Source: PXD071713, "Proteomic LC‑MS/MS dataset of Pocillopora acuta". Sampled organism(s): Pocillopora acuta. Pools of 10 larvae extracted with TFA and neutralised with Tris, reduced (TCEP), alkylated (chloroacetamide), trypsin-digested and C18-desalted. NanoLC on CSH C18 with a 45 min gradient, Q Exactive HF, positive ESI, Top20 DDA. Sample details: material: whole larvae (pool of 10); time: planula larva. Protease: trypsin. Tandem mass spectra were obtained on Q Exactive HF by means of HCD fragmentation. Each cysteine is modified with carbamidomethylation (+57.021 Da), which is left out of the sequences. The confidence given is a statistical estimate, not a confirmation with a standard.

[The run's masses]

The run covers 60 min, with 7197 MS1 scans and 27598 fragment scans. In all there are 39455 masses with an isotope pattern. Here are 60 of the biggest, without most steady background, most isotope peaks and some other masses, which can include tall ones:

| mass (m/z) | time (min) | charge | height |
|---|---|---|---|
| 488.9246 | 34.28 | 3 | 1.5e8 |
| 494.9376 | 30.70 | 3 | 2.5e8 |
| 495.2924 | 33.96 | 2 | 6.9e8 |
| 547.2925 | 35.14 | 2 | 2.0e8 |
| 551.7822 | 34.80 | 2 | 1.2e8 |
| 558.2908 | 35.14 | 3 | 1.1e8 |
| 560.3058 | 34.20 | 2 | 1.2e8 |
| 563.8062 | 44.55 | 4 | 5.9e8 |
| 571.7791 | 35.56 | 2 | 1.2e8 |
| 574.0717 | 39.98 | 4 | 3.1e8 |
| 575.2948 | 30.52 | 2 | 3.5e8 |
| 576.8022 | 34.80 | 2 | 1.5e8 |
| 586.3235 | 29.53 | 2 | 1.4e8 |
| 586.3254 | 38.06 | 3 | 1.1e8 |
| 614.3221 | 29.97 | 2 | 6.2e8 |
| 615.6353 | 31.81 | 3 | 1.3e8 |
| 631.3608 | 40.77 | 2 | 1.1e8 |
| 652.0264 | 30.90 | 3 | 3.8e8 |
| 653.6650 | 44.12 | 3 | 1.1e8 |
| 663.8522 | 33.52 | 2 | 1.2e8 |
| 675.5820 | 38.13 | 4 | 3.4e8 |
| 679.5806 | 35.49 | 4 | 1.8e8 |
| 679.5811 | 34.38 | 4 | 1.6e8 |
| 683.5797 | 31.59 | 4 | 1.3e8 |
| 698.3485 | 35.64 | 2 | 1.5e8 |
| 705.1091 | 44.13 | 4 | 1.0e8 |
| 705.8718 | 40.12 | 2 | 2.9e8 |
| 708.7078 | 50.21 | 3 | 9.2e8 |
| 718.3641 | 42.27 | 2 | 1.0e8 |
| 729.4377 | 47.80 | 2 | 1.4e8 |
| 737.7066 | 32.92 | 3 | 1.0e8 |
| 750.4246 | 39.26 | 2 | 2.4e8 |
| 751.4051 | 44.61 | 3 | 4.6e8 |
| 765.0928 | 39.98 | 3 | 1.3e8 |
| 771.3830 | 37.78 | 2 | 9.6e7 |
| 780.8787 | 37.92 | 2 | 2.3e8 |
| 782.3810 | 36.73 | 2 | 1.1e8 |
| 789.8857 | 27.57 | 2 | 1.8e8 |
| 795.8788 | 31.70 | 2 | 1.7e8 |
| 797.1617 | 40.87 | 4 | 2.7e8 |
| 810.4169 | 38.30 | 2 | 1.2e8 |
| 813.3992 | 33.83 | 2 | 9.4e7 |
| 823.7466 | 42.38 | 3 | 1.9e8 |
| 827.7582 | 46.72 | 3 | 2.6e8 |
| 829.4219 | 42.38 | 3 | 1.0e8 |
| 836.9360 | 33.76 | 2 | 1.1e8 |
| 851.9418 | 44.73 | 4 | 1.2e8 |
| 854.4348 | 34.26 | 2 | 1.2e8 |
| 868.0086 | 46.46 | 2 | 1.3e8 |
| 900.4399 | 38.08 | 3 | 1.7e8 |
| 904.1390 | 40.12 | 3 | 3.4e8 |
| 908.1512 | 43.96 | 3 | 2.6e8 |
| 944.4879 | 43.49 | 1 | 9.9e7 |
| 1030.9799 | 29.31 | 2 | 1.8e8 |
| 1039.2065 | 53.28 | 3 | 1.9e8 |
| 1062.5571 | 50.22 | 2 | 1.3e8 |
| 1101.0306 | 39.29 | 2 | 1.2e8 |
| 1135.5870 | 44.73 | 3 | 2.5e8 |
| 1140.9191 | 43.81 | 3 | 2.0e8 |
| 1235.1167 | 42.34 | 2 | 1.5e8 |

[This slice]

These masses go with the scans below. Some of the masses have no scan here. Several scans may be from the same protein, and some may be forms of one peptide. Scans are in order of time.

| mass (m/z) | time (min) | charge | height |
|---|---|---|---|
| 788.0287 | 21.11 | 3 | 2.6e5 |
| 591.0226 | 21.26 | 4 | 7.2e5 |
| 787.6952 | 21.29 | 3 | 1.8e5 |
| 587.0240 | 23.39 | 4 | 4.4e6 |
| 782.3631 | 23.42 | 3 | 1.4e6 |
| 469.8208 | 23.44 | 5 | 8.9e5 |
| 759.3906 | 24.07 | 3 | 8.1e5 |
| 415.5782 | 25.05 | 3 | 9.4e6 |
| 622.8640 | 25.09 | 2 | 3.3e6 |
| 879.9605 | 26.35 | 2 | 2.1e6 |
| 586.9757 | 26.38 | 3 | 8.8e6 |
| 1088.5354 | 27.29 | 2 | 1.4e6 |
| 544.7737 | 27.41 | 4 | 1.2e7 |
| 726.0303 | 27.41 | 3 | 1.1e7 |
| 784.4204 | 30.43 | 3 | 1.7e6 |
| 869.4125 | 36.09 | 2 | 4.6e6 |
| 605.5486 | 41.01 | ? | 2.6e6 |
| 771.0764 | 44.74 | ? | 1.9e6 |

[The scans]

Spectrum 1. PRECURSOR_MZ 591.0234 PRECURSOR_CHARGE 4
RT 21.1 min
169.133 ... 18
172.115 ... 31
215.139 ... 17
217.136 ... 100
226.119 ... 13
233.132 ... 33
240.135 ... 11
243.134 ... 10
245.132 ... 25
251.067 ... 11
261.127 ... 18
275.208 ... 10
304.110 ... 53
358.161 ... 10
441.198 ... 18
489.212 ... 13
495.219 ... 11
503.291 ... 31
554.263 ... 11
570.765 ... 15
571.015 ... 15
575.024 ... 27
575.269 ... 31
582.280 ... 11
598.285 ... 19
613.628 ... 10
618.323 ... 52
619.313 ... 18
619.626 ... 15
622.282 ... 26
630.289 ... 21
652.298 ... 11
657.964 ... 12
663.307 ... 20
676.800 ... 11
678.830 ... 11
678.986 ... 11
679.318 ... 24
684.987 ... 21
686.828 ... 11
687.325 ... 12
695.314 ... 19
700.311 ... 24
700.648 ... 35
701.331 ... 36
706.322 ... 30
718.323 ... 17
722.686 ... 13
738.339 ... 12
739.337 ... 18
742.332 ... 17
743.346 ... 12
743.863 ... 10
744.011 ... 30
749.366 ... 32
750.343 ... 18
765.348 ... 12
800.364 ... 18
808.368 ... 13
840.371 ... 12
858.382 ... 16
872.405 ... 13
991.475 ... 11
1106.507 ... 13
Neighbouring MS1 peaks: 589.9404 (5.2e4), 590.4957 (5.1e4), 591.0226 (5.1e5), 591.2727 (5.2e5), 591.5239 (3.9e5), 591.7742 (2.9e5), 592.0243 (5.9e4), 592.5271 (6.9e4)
Interpretation: M[+15.9949]LEDEKNEIHDELMDNNKK
Confidence in the match: very strong, 98%
Protein: Uncharacterized protein (pdam_00001018, A0A3M6T619, Pocillopora damicornis)
Identified fragments:
233.132: a2
261.127: b2
275.208: y2
358.161: LED internal
441.198: b4-CH4SO
495.219: EIHD internal
503.291: y4
554.263: y18++++
575.024: prec-CH4SO++++
618.323: y5
619.626: y15+++
622.282: y10++
657.964: y16+++
676.800: b11-H2O++
678.830: y11++
743.346: y12++
749.366: y6
800.364: y13++
858.382: b7-H2O
991.475: y8
1106.507: y9

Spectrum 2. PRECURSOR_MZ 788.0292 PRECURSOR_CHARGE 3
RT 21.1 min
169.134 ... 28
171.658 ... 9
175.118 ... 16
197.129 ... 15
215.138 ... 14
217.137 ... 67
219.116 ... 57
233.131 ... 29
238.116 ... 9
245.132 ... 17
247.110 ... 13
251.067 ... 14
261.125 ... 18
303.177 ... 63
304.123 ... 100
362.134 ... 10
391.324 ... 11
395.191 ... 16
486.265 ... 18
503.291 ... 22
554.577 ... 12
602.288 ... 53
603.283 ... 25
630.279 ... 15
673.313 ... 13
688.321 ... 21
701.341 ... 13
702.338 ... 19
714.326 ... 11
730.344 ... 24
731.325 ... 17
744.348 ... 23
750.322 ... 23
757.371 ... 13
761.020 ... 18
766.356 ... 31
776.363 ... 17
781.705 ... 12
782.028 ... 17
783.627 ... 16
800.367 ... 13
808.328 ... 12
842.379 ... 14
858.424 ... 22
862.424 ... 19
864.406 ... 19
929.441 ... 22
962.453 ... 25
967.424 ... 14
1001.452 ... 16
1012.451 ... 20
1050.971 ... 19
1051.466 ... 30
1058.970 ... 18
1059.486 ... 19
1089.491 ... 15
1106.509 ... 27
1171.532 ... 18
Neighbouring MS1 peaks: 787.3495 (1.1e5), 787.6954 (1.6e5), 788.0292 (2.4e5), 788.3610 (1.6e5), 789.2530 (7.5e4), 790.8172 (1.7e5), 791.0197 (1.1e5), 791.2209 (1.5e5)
Interpretation: M[+15.9949]LEDEKNEIHDELMDNNKK as its M+1 isotope
Confidence in the match: moderate, 75%
Protein: Uncharacterized protein (pdam_00001018, A0A3M6T619, Pocillopora damicornis), if the peptide is right
Identified fragments:
197.129: b2-CH4SO
233.131: a2
261.125: b2
486.265: y4-NH3
503.291: y4
750.322: b12++
766.356: prec-CH4SO+++
800.367: y13++
1050.971: y17++
1051.466: y17++ iso1
1089.491: y9-NH3
1106.509: y9

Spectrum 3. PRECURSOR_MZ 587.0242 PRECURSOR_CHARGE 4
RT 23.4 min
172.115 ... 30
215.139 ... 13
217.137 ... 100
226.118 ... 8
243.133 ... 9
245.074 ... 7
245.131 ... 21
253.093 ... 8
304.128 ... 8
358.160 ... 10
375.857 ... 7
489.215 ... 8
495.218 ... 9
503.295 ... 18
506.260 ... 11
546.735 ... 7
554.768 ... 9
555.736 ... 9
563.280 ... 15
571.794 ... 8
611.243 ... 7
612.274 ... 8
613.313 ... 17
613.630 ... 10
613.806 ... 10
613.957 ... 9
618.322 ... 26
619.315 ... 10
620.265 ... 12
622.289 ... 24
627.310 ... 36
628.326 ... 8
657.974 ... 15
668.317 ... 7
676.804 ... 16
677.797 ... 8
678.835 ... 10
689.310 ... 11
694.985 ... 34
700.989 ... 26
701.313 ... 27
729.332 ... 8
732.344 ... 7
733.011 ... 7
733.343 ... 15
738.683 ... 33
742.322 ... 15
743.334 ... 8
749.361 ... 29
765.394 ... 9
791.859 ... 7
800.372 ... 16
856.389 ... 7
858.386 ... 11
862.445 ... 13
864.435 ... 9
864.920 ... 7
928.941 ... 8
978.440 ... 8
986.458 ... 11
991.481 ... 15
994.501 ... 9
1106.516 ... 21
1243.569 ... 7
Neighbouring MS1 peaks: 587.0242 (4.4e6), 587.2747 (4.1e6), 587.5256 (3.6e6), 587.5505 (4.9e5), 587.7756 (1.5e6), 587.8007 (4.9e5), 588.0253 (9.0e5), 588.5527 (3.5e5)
Relative to scan 1, the neutral mass is about 16.00 Da lighter. Shared peaks include that scan's y5, y6, y8, y9, y10++, y11++, y13++ and y16+++. Moved by the same mass: that scan's b2 to 245.131.
Interpretation: MLEDEKNEIHDELMDNNKK
Confidence in the match: very strong, 99%
Protein: Uncharacterized protein (pdam_00001018, A0A3M6T619, Pocillopora damicornis)
Identified fragments:
215.139: LE-CO internal
217.137: a2
243.133: LE internal
245.074: ED internal
245.131: b2
253.093: HD internal
358.160: LED internal
495.218: b8++
503.295: y4
618.322: y5
622.289: y10++
657.974: y16+++
677.797: b11++
678.835: y11++
700.989: y17+++
732.344: y6-NH3
738.683: y18+++
742.322: b12++
749.361: y6
791.859: y13-NH3++
800.372: y13++
862.445: y7
864.435: y14++
928.941: y15++
986.458: y16++
991.481: y8
1106.516: y9
1243.569: y10

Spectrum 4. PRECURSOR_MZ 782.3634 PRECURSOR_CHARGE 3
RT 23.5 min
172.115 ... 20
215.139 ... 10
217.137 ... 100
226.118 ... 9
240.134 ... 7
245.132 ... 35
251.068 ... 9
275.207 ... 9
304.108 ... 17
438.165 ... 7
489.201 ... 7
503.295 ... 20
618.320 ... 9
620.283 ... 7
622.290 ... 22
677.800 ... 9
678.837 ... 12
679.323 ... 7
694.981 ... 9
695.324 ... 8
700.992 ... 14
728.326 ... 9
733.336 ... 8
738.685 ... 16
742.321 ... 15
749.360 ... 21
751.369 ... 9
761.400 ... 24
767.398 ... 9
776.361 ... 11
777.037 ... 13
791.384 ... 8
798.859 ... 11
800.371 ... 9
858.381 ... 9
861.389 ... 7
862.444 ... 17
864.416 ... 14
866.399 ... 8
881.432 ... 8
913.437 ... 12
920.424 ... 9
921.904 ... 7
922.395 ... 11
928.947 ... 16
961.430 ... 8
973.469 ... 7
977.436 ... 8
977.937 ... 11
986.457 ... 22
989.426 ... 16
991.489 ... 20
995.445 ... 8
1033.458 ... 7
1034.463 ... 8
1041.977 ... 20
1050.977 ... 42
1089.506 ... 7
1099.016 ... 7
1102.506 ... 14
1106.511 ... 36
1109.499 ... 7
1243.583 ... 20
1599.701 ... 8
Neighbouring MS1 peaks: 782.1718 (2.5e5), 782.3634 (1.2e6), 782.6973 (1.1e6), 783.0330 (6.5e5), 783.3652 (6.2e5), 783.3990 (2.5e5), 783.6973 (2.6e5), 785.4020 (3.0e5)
The same neutral mass as scan 3, at another charge and at about the same time. Shared peaks include scan 3's y10++, y11++, y13++, y14++, y15++, y16++, y17+++ and y18+++.
Interpretation: MLEDEKNEIHDELMDNNKK
Confidence in the match: very strong, 99%
Protein: Uncharacterized protein (pdam_00001018, A0A3M6T619, Pocillopora damicornis)
Identified fragments:
217.137: a2
245.132: b2
275.207: y2
489.201: b4
503.295: y4
618.320: y5
620.283: b10++
622.290: y10++
677.800: b11++
678.837: y11++
700.992: y17+++
728.326: b6-H2O
738.685: y18+++
742.321: b12++
749.360: y6
776.361: prec-H2O+++
798.859: b13++
800.371: y13++
862.444: y7
864.416: y14++
920.424: y15-NH3++
921.904: b15++
928.947: y15++
961.430: a8
973.469: y8-H2O
977.937: y16-NH3++
986.457: y16++
989.426: b8
991.489: y8
1041.977: y17-H2O++
1050.977: y17++
1099.016: y18-NH3++
1102.506: b9
1106.511: y9
1243.583: y10

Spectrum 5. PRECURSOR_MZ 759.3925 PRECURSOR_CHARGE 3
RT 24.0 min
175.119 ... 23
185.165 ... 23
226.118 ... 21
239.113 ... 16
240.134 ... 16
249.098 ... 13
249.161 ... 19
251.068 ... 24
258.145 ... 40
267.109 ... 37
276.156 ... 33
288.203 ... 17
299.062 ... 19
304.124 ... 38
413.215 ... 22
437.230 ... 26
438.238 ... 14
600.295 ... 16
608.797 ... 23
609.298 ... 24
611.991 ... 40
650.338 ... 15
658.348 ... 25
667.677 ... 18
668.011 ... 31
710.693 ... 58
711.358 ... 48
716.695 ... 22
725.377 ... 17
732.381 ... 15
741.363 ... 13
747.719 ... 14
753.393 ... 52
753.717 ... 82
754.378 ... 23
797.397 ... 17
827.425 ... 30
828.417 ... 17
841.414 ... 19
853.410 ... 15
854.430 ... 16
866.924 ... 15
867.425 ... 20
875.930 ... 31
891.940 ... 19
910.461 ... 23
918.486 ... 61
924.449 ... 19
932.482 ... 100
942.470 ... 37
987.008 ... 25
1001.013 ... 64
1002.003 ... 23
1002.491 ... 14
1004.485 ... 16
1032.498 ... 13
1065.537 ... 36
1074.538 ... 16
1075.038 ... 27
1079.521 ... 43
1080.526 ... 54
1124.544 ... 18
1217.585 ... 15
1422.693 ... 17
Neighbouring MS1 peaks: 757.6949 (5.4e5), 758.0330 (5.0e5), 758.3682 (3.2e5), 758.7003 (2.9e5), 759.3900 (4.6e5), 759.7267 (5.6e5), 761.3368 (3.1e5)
Interpretation: VIDDLRN[+0.9840]TIREHEGTIHEK
Confidence in the match: strong, 85%
Protein: Uncharacterized protein (pdam_00001018, A0A3M6T619, Pocillopora damicornis)
Identified fragments:
185.165: a2
239.113: EH-CO internal
249.098: EH-H2O internal
258.145: y2-H2O
267.109: EH internal
276.156: y2
413.215: y3
650.338: y16+++
725.377: y12++
732.381: b12++
753.393: prec-H2O+++
753.717: prec-NH3+++
827.425: b7
867.425: b15-NH3++
910.461: b8-H2O
932.482: b16++
1001.013: b17++
1065.537: b18++
1079.521: y9
1080.526: y9 iso1

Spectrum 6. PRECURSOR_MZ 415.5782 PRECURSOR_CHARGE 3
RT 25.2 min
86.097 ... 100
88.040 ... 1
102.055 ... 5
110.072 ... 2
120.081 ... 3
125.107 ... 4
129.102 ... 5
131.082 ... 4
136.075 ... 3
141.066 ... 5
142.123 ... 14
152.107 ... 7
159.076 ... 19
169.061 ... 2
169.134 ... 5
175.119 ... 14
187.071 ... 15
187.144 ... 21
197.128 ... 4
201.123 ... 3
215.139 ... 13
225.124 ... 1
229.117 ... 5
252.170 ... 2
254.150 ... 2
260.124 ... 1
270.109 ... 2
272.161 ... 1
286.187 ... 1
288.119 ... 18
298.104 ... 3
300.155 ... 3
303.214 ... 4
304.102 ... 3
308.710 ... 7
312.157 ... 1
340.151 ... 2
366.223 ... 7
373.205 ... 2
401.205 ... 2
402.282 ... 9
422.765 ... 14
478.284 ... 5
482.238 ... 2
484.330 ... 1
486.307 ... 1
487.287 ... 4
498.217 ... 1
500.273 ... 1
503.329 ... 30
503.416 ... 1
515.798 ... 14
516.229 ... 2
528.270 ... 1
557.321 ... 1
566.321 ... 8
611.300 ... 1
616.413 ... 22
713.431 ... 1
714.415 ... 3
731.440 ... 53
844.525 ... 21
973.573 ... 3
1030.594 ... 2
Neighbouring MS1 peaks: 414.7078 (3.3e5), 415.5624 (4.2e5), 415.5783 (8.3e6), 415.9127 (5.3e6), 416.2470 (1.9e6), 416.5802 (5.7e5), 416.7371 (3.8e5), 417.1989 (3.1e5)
Interpretation: LTGEIDITVKR
Confidence in the match: very strong, 99%
Protein: Uncharacterized protein (pdam_00001018, A0A3M6T619, Pocillopora damicornis)
Identified fragments:
86.097: imm L/I
88.040: imm D
102.055: imm E
131.082: TG-CO internal
141.066: TG-H2O internal
159.076: TG internal
169.061: GE-H2O internal
175.119: y1
187.071: GE internal
187.144: a2
197.128: b2-H2O
201.123: TV internal
215.139: b2
229.117: ID internal
252.170: y4++
254.150: b3-H2O
270.109: TGE-H2O internal
272.161: b3
286.187: y2-NH3
288.119: TGE internal
300.155: GEI internal
303.214: y2
308.710: y5++
366.223: y6++
373.205: a4
401.205: b4
402.282: y3
422.765: y7++
478.284: y8-H2O++
486.307: y4-NH3
487.287: y8++
503.329: y4
515.798: y9++
557.321: y10-H2O++
566.321: y10++
611.300: b6-H2O
616.413: y5
713.431: y6-H2O
714.415: y6-NH3
731.440: y6
844.525: y7
973.573: y8
1030.594: y9

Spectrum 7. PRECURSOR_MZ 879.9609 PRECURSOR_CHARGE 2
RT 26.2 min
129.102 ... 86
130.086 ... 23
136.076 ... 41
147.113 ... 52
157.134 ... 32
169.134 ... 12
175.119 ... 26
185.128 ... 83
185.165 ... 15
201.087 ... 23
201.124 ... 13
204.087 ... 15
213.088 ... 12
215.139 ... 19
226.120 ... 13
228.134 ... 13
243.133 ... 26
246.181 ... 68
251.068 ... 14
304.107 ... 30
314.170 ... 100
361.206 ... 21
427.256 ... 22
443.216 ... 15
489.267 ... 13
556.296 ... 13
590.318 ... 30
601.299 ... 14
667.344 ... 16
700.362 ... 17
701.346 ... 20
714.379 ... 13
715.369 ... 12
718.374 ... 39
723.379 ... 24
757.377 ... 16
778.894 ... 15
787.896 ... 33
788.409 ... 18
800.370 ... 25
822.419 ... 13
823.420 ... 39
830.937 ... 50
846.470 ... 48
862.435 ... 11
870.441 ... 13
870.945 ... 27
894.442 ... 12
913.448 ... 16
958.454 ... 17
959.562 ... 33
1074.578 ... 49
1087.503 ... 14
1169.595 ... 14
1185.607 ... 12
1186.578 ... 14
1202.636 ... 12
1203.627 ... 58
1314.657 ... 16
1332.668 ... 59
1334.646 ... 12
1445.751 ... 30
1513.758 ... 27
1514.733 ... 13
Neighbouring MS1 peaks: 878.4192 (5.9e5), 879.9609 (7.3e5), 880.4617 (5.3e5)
Interpretation: LAELEEDLKQTQDVK
Confidence in the match: very strong, 99%
Protein: Uncharacterized protein (pdam_00001018, A0A3M6T619, Pocillopora damicornis)
Identified fragments:
129.102: y1-H2O
130.086: y1-NH3
147.113: y1
157.134: a2
185.128: b2
201.087: AE internal
215.139: EL-CO internal
243.133: EL internal
246.181: y2
314.170: b3
361.206: y3
427.256: b4
443.216: AELE internal
489.267: y4
556.296: b5
590.318: y5
700.362: y6-H2O
701.346: y6-NH3
714.379: y12-H2O++
718.374: y6
723.379: y12++
757.377: b13++
778.894: y13-H2O++
787.896: y13++
800.370: b7
823.420: y14++
846.470: y7
870.945: prec-H2O++
913.448: b8
959.562: y8
1074.578: y9
1169.595: b10
1185.607: y10-H2O
1186.578: y10-NH3
1203.627: y10
1314.657: y11-H2O
1332.668: y11
1445.751: y12
1513.758: b13

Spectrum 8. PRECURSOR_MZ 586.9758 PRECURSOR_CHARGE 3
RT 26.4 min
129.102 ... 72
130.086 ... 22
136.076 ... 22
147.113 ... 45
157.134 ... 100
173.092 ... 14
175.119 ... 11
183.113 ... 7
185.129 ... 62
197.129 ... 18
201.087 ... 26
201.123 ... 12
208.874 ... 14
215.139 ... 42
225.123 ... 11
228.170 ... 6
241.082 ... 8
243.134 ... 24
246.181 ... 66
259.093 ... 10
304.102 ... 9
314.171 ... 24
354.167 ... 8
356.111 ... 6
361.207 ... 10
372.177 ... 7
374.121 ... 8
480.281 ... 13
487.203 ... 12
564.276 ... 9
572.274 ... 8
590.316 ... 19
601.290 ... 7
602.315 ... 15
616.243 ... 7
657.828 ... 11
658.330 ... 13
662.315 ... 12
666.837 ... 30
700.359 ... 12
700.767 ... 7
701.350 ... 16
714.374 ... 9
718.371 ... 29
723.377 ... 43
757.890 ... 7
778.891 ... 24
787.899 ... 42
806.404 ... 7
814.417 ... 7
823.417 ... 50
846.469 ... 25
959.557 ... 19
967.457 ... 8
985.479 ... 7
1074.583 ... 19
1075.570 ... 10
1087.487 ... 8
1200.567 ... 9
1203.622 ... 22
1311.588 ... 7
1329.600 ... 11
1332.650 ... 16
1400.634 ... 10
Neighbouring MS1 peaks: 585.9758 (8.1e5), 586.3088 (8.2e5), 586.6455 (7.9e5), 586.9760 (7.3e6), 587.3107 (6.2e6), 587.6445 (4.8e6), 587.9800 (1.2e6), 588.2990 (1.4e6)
The same neutral mass as scan 7, in a different charge state and at about the same time. Recurring here: that scan's y6, y7, y8, y9, y10, y12++, y13++ and y14++.
Interpretation: LAELEEDLKQTQDVK
Confidence in the match: very strong, 99%
Protein: Uncharacterized protein (pdam_00001018, A0A3M6T619, Pocillopora damicornis)
Identified fragments:
129.102: y1-H2O
130.086: y1-NH3
147.113: y1
157.134: a2
173.092: AE-CO internal
185.129: b2
201.087: AE internal
215.139: EL-CO internal
225.123: EL-H2O internal
228.170: y2-H2O
241.082: EE-H2O internal
243.134: EL internal
246.181: y2
259.093: EE internal
314.171: b3
354.167: ELE-H2O internal
356.111: EED-H2O internal
361.207: y3
372.177: ELE internal
374.121: EED internal
480.281: y8++
487.203: LEED internal
590.316: y5
602.315: y10++
657.828: y11-H2O++
658.330: y11-H2O++ iso1
666.837: y11++
700.359: y6-H2O
701.350: y6-NH3
714.374: y12-H2O++
718.371: y6
723.377: y12++
778.891: y13-H2O++
787.899: y13++
814.417: y14-H2O++
823.417: y14++
846.469: y7
959.557: y8
1074.583: y9
1203.622: y10

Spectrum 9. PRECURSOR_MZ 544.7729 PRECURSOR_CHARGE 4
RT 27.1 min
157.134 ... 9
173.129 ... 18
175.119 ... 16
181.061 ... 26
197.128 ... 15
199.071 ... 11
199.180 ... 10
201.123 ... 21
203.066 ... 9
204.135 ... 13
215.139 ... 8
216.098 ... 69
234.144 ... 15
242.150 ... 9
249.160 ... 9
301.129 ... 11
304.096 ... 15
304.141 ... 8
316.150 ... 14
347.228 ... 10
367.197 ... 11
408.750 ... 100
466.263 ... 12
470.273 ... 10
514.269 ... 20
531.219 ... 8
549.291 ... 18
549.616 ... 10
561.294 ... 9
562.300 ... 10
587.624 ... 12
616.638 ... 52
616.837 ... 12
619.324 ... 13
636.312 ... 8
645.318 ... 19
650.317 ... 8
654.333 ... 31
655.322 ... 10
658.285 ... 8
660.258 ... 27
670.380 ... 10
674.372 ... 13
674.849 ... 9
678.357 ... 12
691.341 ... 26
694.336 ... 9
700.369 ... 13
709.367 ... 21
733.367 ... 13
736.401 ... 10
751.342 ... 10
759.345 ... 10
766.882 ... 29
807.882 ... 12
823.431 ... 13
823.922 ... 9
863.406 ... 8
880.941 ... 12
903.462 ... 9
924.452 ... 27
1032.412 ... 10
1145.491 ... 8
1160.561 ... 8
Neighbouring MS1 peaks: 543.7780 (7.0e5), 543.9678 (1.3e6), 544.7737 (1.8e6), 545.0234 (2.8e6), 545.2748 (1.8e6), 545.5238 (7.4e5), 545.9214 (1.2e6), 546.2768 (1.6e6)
Interpretation: SQISDLDKENDDLRAELSK
Confidence in the match: very strong, 99%
Protein: Uncharacterized protein (pdam_00001018, A0A3M6T619, Pocillopora damicornis)
Identified fragments:
173.129: IS-CO internal
199.071: b2-NH3
201.123: IS internal
203.066: SD internal
216.098: b2
234.144: y2
242.150: QI internal
316.150: ISD internal
347.228: y3
408.750: y7++
466.263: y8++
470.273: LRAE internal
587.624: y15+++
616.638: y16+++
636.312: y11-H2O++
645.318: y11++
654.333: y17+++
700.369: y12-H2O++
709.367: y12++
759.345: b7
766.882: y13++
823.431: y14++
880.941: y15++
924.452: y16++

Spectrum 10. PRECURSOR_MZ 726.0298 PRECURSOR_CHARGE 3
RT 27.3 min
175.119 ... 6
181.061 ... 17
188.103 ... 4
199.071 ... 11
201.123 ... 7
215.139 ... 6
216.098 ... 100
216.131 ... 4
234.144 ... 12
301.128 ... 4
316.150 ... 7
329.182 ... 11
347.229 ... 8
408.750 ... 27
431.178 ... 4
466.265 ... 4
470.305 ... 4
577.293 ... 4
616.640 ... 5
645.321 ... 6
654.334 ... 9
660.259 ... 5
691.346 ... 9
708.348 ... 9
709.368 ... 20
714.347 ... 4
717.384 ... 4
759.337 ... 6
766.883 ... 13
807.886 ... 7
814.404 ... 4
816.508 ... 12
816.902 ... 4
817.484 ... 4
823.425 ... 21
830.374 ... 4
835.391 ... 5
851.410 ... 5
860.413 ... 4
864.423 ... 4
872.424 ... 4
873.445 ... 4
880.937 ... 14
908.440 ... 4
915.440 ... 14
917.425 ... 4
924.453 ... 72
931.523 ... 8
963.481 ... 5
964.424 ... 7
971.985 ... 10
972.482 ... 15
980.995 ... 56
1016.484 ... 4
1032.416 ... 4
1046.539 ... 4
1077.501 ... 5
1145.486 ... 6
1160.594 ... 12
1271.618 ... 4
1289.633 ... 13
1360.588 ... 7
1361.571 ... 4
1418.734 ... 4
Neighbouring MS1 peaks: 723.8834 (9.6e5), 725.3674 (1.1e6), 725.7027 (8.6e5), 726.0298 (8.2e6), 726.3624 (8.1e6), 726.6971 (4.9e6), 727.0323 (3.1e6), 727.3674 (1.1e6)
The same neutral mass as scan 9, in a different charge state and at about the same time. Recurring here: that scan's y11++, y12++, y13++, y14++, y15++, y16++, y16+++ and y17+++.
Interpretation: SQISDLDKENDDLRAELSK
Confidence in the match: very strong, 99%
Protein: Uncharacterized protein (pdam_00001018, A0A3M6T619, Pocillopora damicornis)
Identified fragments:
188.103: a2
199.071: b2-NH3
201.123: IS internal
216.098: b2
216.131: y2-H2O
234.144: y2
316.150: ISD internal
329.182: b3
347.229: y3
408.750: y7++
431.178: SDLD internal
466.265: y8++
616.640: y16+++
645.321: y11++
654.334: y17+++
709.368: y12++
766.883: y13++
823.425: y14++
872.424: y15-NH3++
880.937: y15++
924.453: y16++
931.523: y8
972.482: y17-NH3++
980.995: y17++
1016.484: b9
1046.539: y9
1160.594: y10
1271.618: y11-H2O
1289.633: y11
1360.588: b12

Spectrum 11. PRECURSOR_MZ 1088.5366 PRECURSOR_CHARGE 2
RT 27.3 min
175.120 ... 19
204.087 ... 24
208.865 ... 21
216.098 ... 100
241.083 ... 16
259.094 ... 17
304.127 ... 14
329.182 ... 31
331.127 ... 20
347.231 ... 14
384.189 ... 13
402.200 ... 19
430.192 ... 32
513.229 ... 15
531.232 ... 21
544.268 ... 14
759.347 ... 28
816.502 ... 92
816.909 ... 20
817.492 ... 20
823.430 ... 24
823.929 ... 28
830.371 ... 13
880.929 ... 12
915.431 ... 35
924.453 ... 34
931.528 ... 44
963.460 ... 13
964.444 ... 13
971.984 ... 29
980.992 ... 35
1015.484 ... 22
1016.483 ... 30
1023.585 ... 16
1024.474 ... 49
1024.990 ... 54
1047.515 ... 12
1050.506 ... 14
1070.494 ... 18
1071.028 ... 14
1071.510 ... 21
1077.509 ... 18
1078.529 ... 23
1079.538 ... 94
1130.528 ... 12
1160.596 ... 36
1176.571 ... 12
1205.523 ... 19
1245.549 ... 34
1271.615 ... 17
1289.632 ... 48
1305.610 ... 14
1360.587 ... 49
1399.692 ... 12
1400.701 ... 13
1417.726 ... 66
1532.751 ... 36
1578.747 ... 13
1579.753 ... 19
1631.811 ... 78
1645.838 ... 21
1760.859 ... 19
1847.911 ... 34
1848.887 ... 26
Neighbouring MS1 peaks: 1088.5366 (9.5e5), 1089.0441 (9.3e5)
Same neutral mass as scan 9, at another charge and at about the same time. Shared peaks include that scan's b2, b7, y3, y14++, y15++ and y16++.
Interpretation: SQISDLDKENDDLRAELSK
Confidence in the match: very strong, 99%
Protein: Uncharacterized protein (pdam_00001018, A0A3M6T619, Pocillopora damicornis)
Identified fragments:
216.098: b2
329.182: b3
347.231: y3
513.229: b5-H2O
531.232: b5
759.347: b7
816.502: y7
823.430: y14++
823.929: y14++ iso1
880.929: y15++
915.431: b16++
924.453: y16++
931.528: y8
963.460: b17-NH3++
971.984: b17++
980.992: y17++
1015.484: b18++
1016.483: b9
1079.538: prec-H2O++
1130.528: b10
1160.596: y10
1245.549: b11
1271.615: y11-H2O
1289.632: y11
1360.587: b12
1399.692: y12-H2O
1400.701: y12-NH3
1417.726: y12
1532.751: y13
1645.838: y14
1760.859: y15
1847.911: y16

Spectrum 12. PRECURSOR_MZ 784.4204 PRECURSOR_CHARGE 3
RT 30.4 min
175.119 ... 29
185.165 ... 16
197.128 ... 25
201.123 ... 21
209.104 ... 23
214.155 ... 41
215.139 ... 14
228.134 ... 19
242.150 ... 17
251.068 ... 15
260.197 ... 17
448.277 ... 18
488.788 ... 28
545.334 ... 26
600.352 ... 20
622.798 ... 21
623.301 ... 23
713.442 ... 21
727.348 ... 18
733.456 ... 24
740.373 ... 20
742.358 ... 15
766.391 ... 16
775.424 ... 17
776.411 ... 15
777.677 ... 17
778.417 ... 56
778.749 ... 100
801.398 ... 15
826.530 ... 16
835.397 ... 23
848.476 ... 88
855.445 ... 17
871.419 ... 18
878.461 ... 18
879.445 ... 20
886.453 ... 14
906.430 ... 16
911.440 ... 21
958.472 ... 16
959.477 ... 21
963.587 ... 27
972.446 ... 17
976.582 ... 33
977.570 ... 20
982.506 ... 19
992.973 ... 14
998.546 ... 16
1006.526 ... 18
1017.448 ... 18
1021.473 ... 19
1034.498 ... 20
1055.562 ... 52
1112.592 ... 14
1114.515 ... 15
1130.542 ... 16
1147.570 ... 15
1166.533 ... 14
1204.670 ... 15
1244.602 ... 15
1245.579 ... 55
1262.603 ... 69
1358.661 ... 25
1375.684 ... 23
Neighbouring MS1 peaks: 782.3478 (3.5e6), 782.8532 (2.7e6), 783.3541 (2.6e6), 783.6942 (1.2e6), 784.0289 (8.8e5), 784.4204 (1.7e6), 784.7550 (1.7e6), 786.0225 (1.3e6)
Interpretation: QIDTYRQEIDIKDATISTLK
Confidence in the match: strong, 90%
Protein: Uncharacterized protein (pdam_00001018, A0A3M6T619, Pocillopora damicornis)
Identified fragments:
197.128: TI-H2O internal
201.123: IS internal
214.155: a2
215.139: TI internal
242.150: b2
260.197: y2
448.277: y4
488.788: y9++
545.334: y10++
622.798: b10-H2O++
623.301: b10-NH3++
733.456: y7
778.417: prec-H2O+++
778.749: prec-NH3+++
801.398: b13-NH3++
848.476: y8
976.582: y9
1017.448: b8-NH3
1034.498: b8
1055.562: y18++
1130.542: b9-NH3
1147.570: b9
1204.670: y11
1244.602: b10-H2O
1245.579: b10-NH3
1262.603: b10
1358.661: b11-NH3
1375.684: b11

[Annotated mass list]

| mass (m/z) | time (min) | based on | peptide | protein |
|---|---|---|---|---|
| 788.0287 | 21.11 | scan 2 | M[+15.9949]LEDEKNEIHDELMDNNKK as its M+1 isotope (uncertain) | Uncharacterized protein (A0A3M6T619), if the peptide is right |
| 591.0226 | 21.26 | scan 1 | M[+15.9949]LEDEKNEIHDELMDNNKK | Uncharacterized protein (A0A3M6T619) |
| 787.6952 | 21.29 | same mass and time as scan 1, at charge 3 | M[+15.9949]LEDEKNEIHDELMDNNKK | Uncharacterized protein (A0A3M6T619) |
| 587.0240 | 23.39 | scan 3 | MLEDEKNEIHDELMDNNKK | Uncharacterized protein (A0A3M6T619) |
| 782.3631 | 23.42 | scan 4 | MLEDEKNEIHDELMDNNKK | Uncharacterized protein (A0A3M6T619) |
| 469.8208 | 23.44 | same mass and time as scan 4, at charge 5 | MLEDEKNEIHDELMDNNKK | Uncharacterized protein (A0A3M6T619) |
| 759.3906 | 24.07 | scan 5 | VIDDLRN[+0.9840]TIREHEGTIHEK | Uncharacterized protein (A0A3M6T619) |
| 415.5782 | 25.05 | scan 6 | LTGEIDITVKR | Uncharacterized protein (A0A3M6T619) |
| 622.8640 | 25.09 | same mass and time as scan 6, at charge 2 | LTGEIDITVKR | Uncharacterized protein (A0A3M6T619) |
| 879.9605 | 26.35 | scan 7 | LAELEEDLKQTQDVK | Uncharacterized protein (A0A3M6T619) |
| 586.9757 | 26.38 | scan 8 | LAELEEDLKQTQDVK | Uncharacterized protein (A0A3M6T619) |
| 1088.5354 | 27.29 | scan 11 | SQISDLDKENDDLRAELSK | Uncharacterized protein (A0A3M6T619) |
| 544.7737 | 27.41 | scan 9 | SQISDLDKENDDLRAELSK | Uncharacterized protein (A0A3M6T619) |
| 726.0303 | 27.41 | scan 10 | SQISDLDKENDDLRAELSK | Uncharacterized protein (A0A3M6T619) |
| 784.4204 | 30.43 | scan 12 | QIDTYRQEIDIKDATISTLK | Uncharacterized protein (A0A3M6T619) |
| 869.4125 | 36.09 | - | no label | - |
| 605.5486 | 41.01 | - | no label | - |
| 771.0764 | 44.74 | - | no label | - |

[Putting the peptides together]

- Scans 1, 3, 4, 5, 6, 7, 8, 9, 10, 11 and 12: 6 peptides of Uncharacterized protein (pdam_00001018, A0A3M6T619, Pocillopora damicornis). These scans cover residues 566-584, 597-630, 720-758 and 787-797 of its 2782 residues. Scan 2 may belong here too.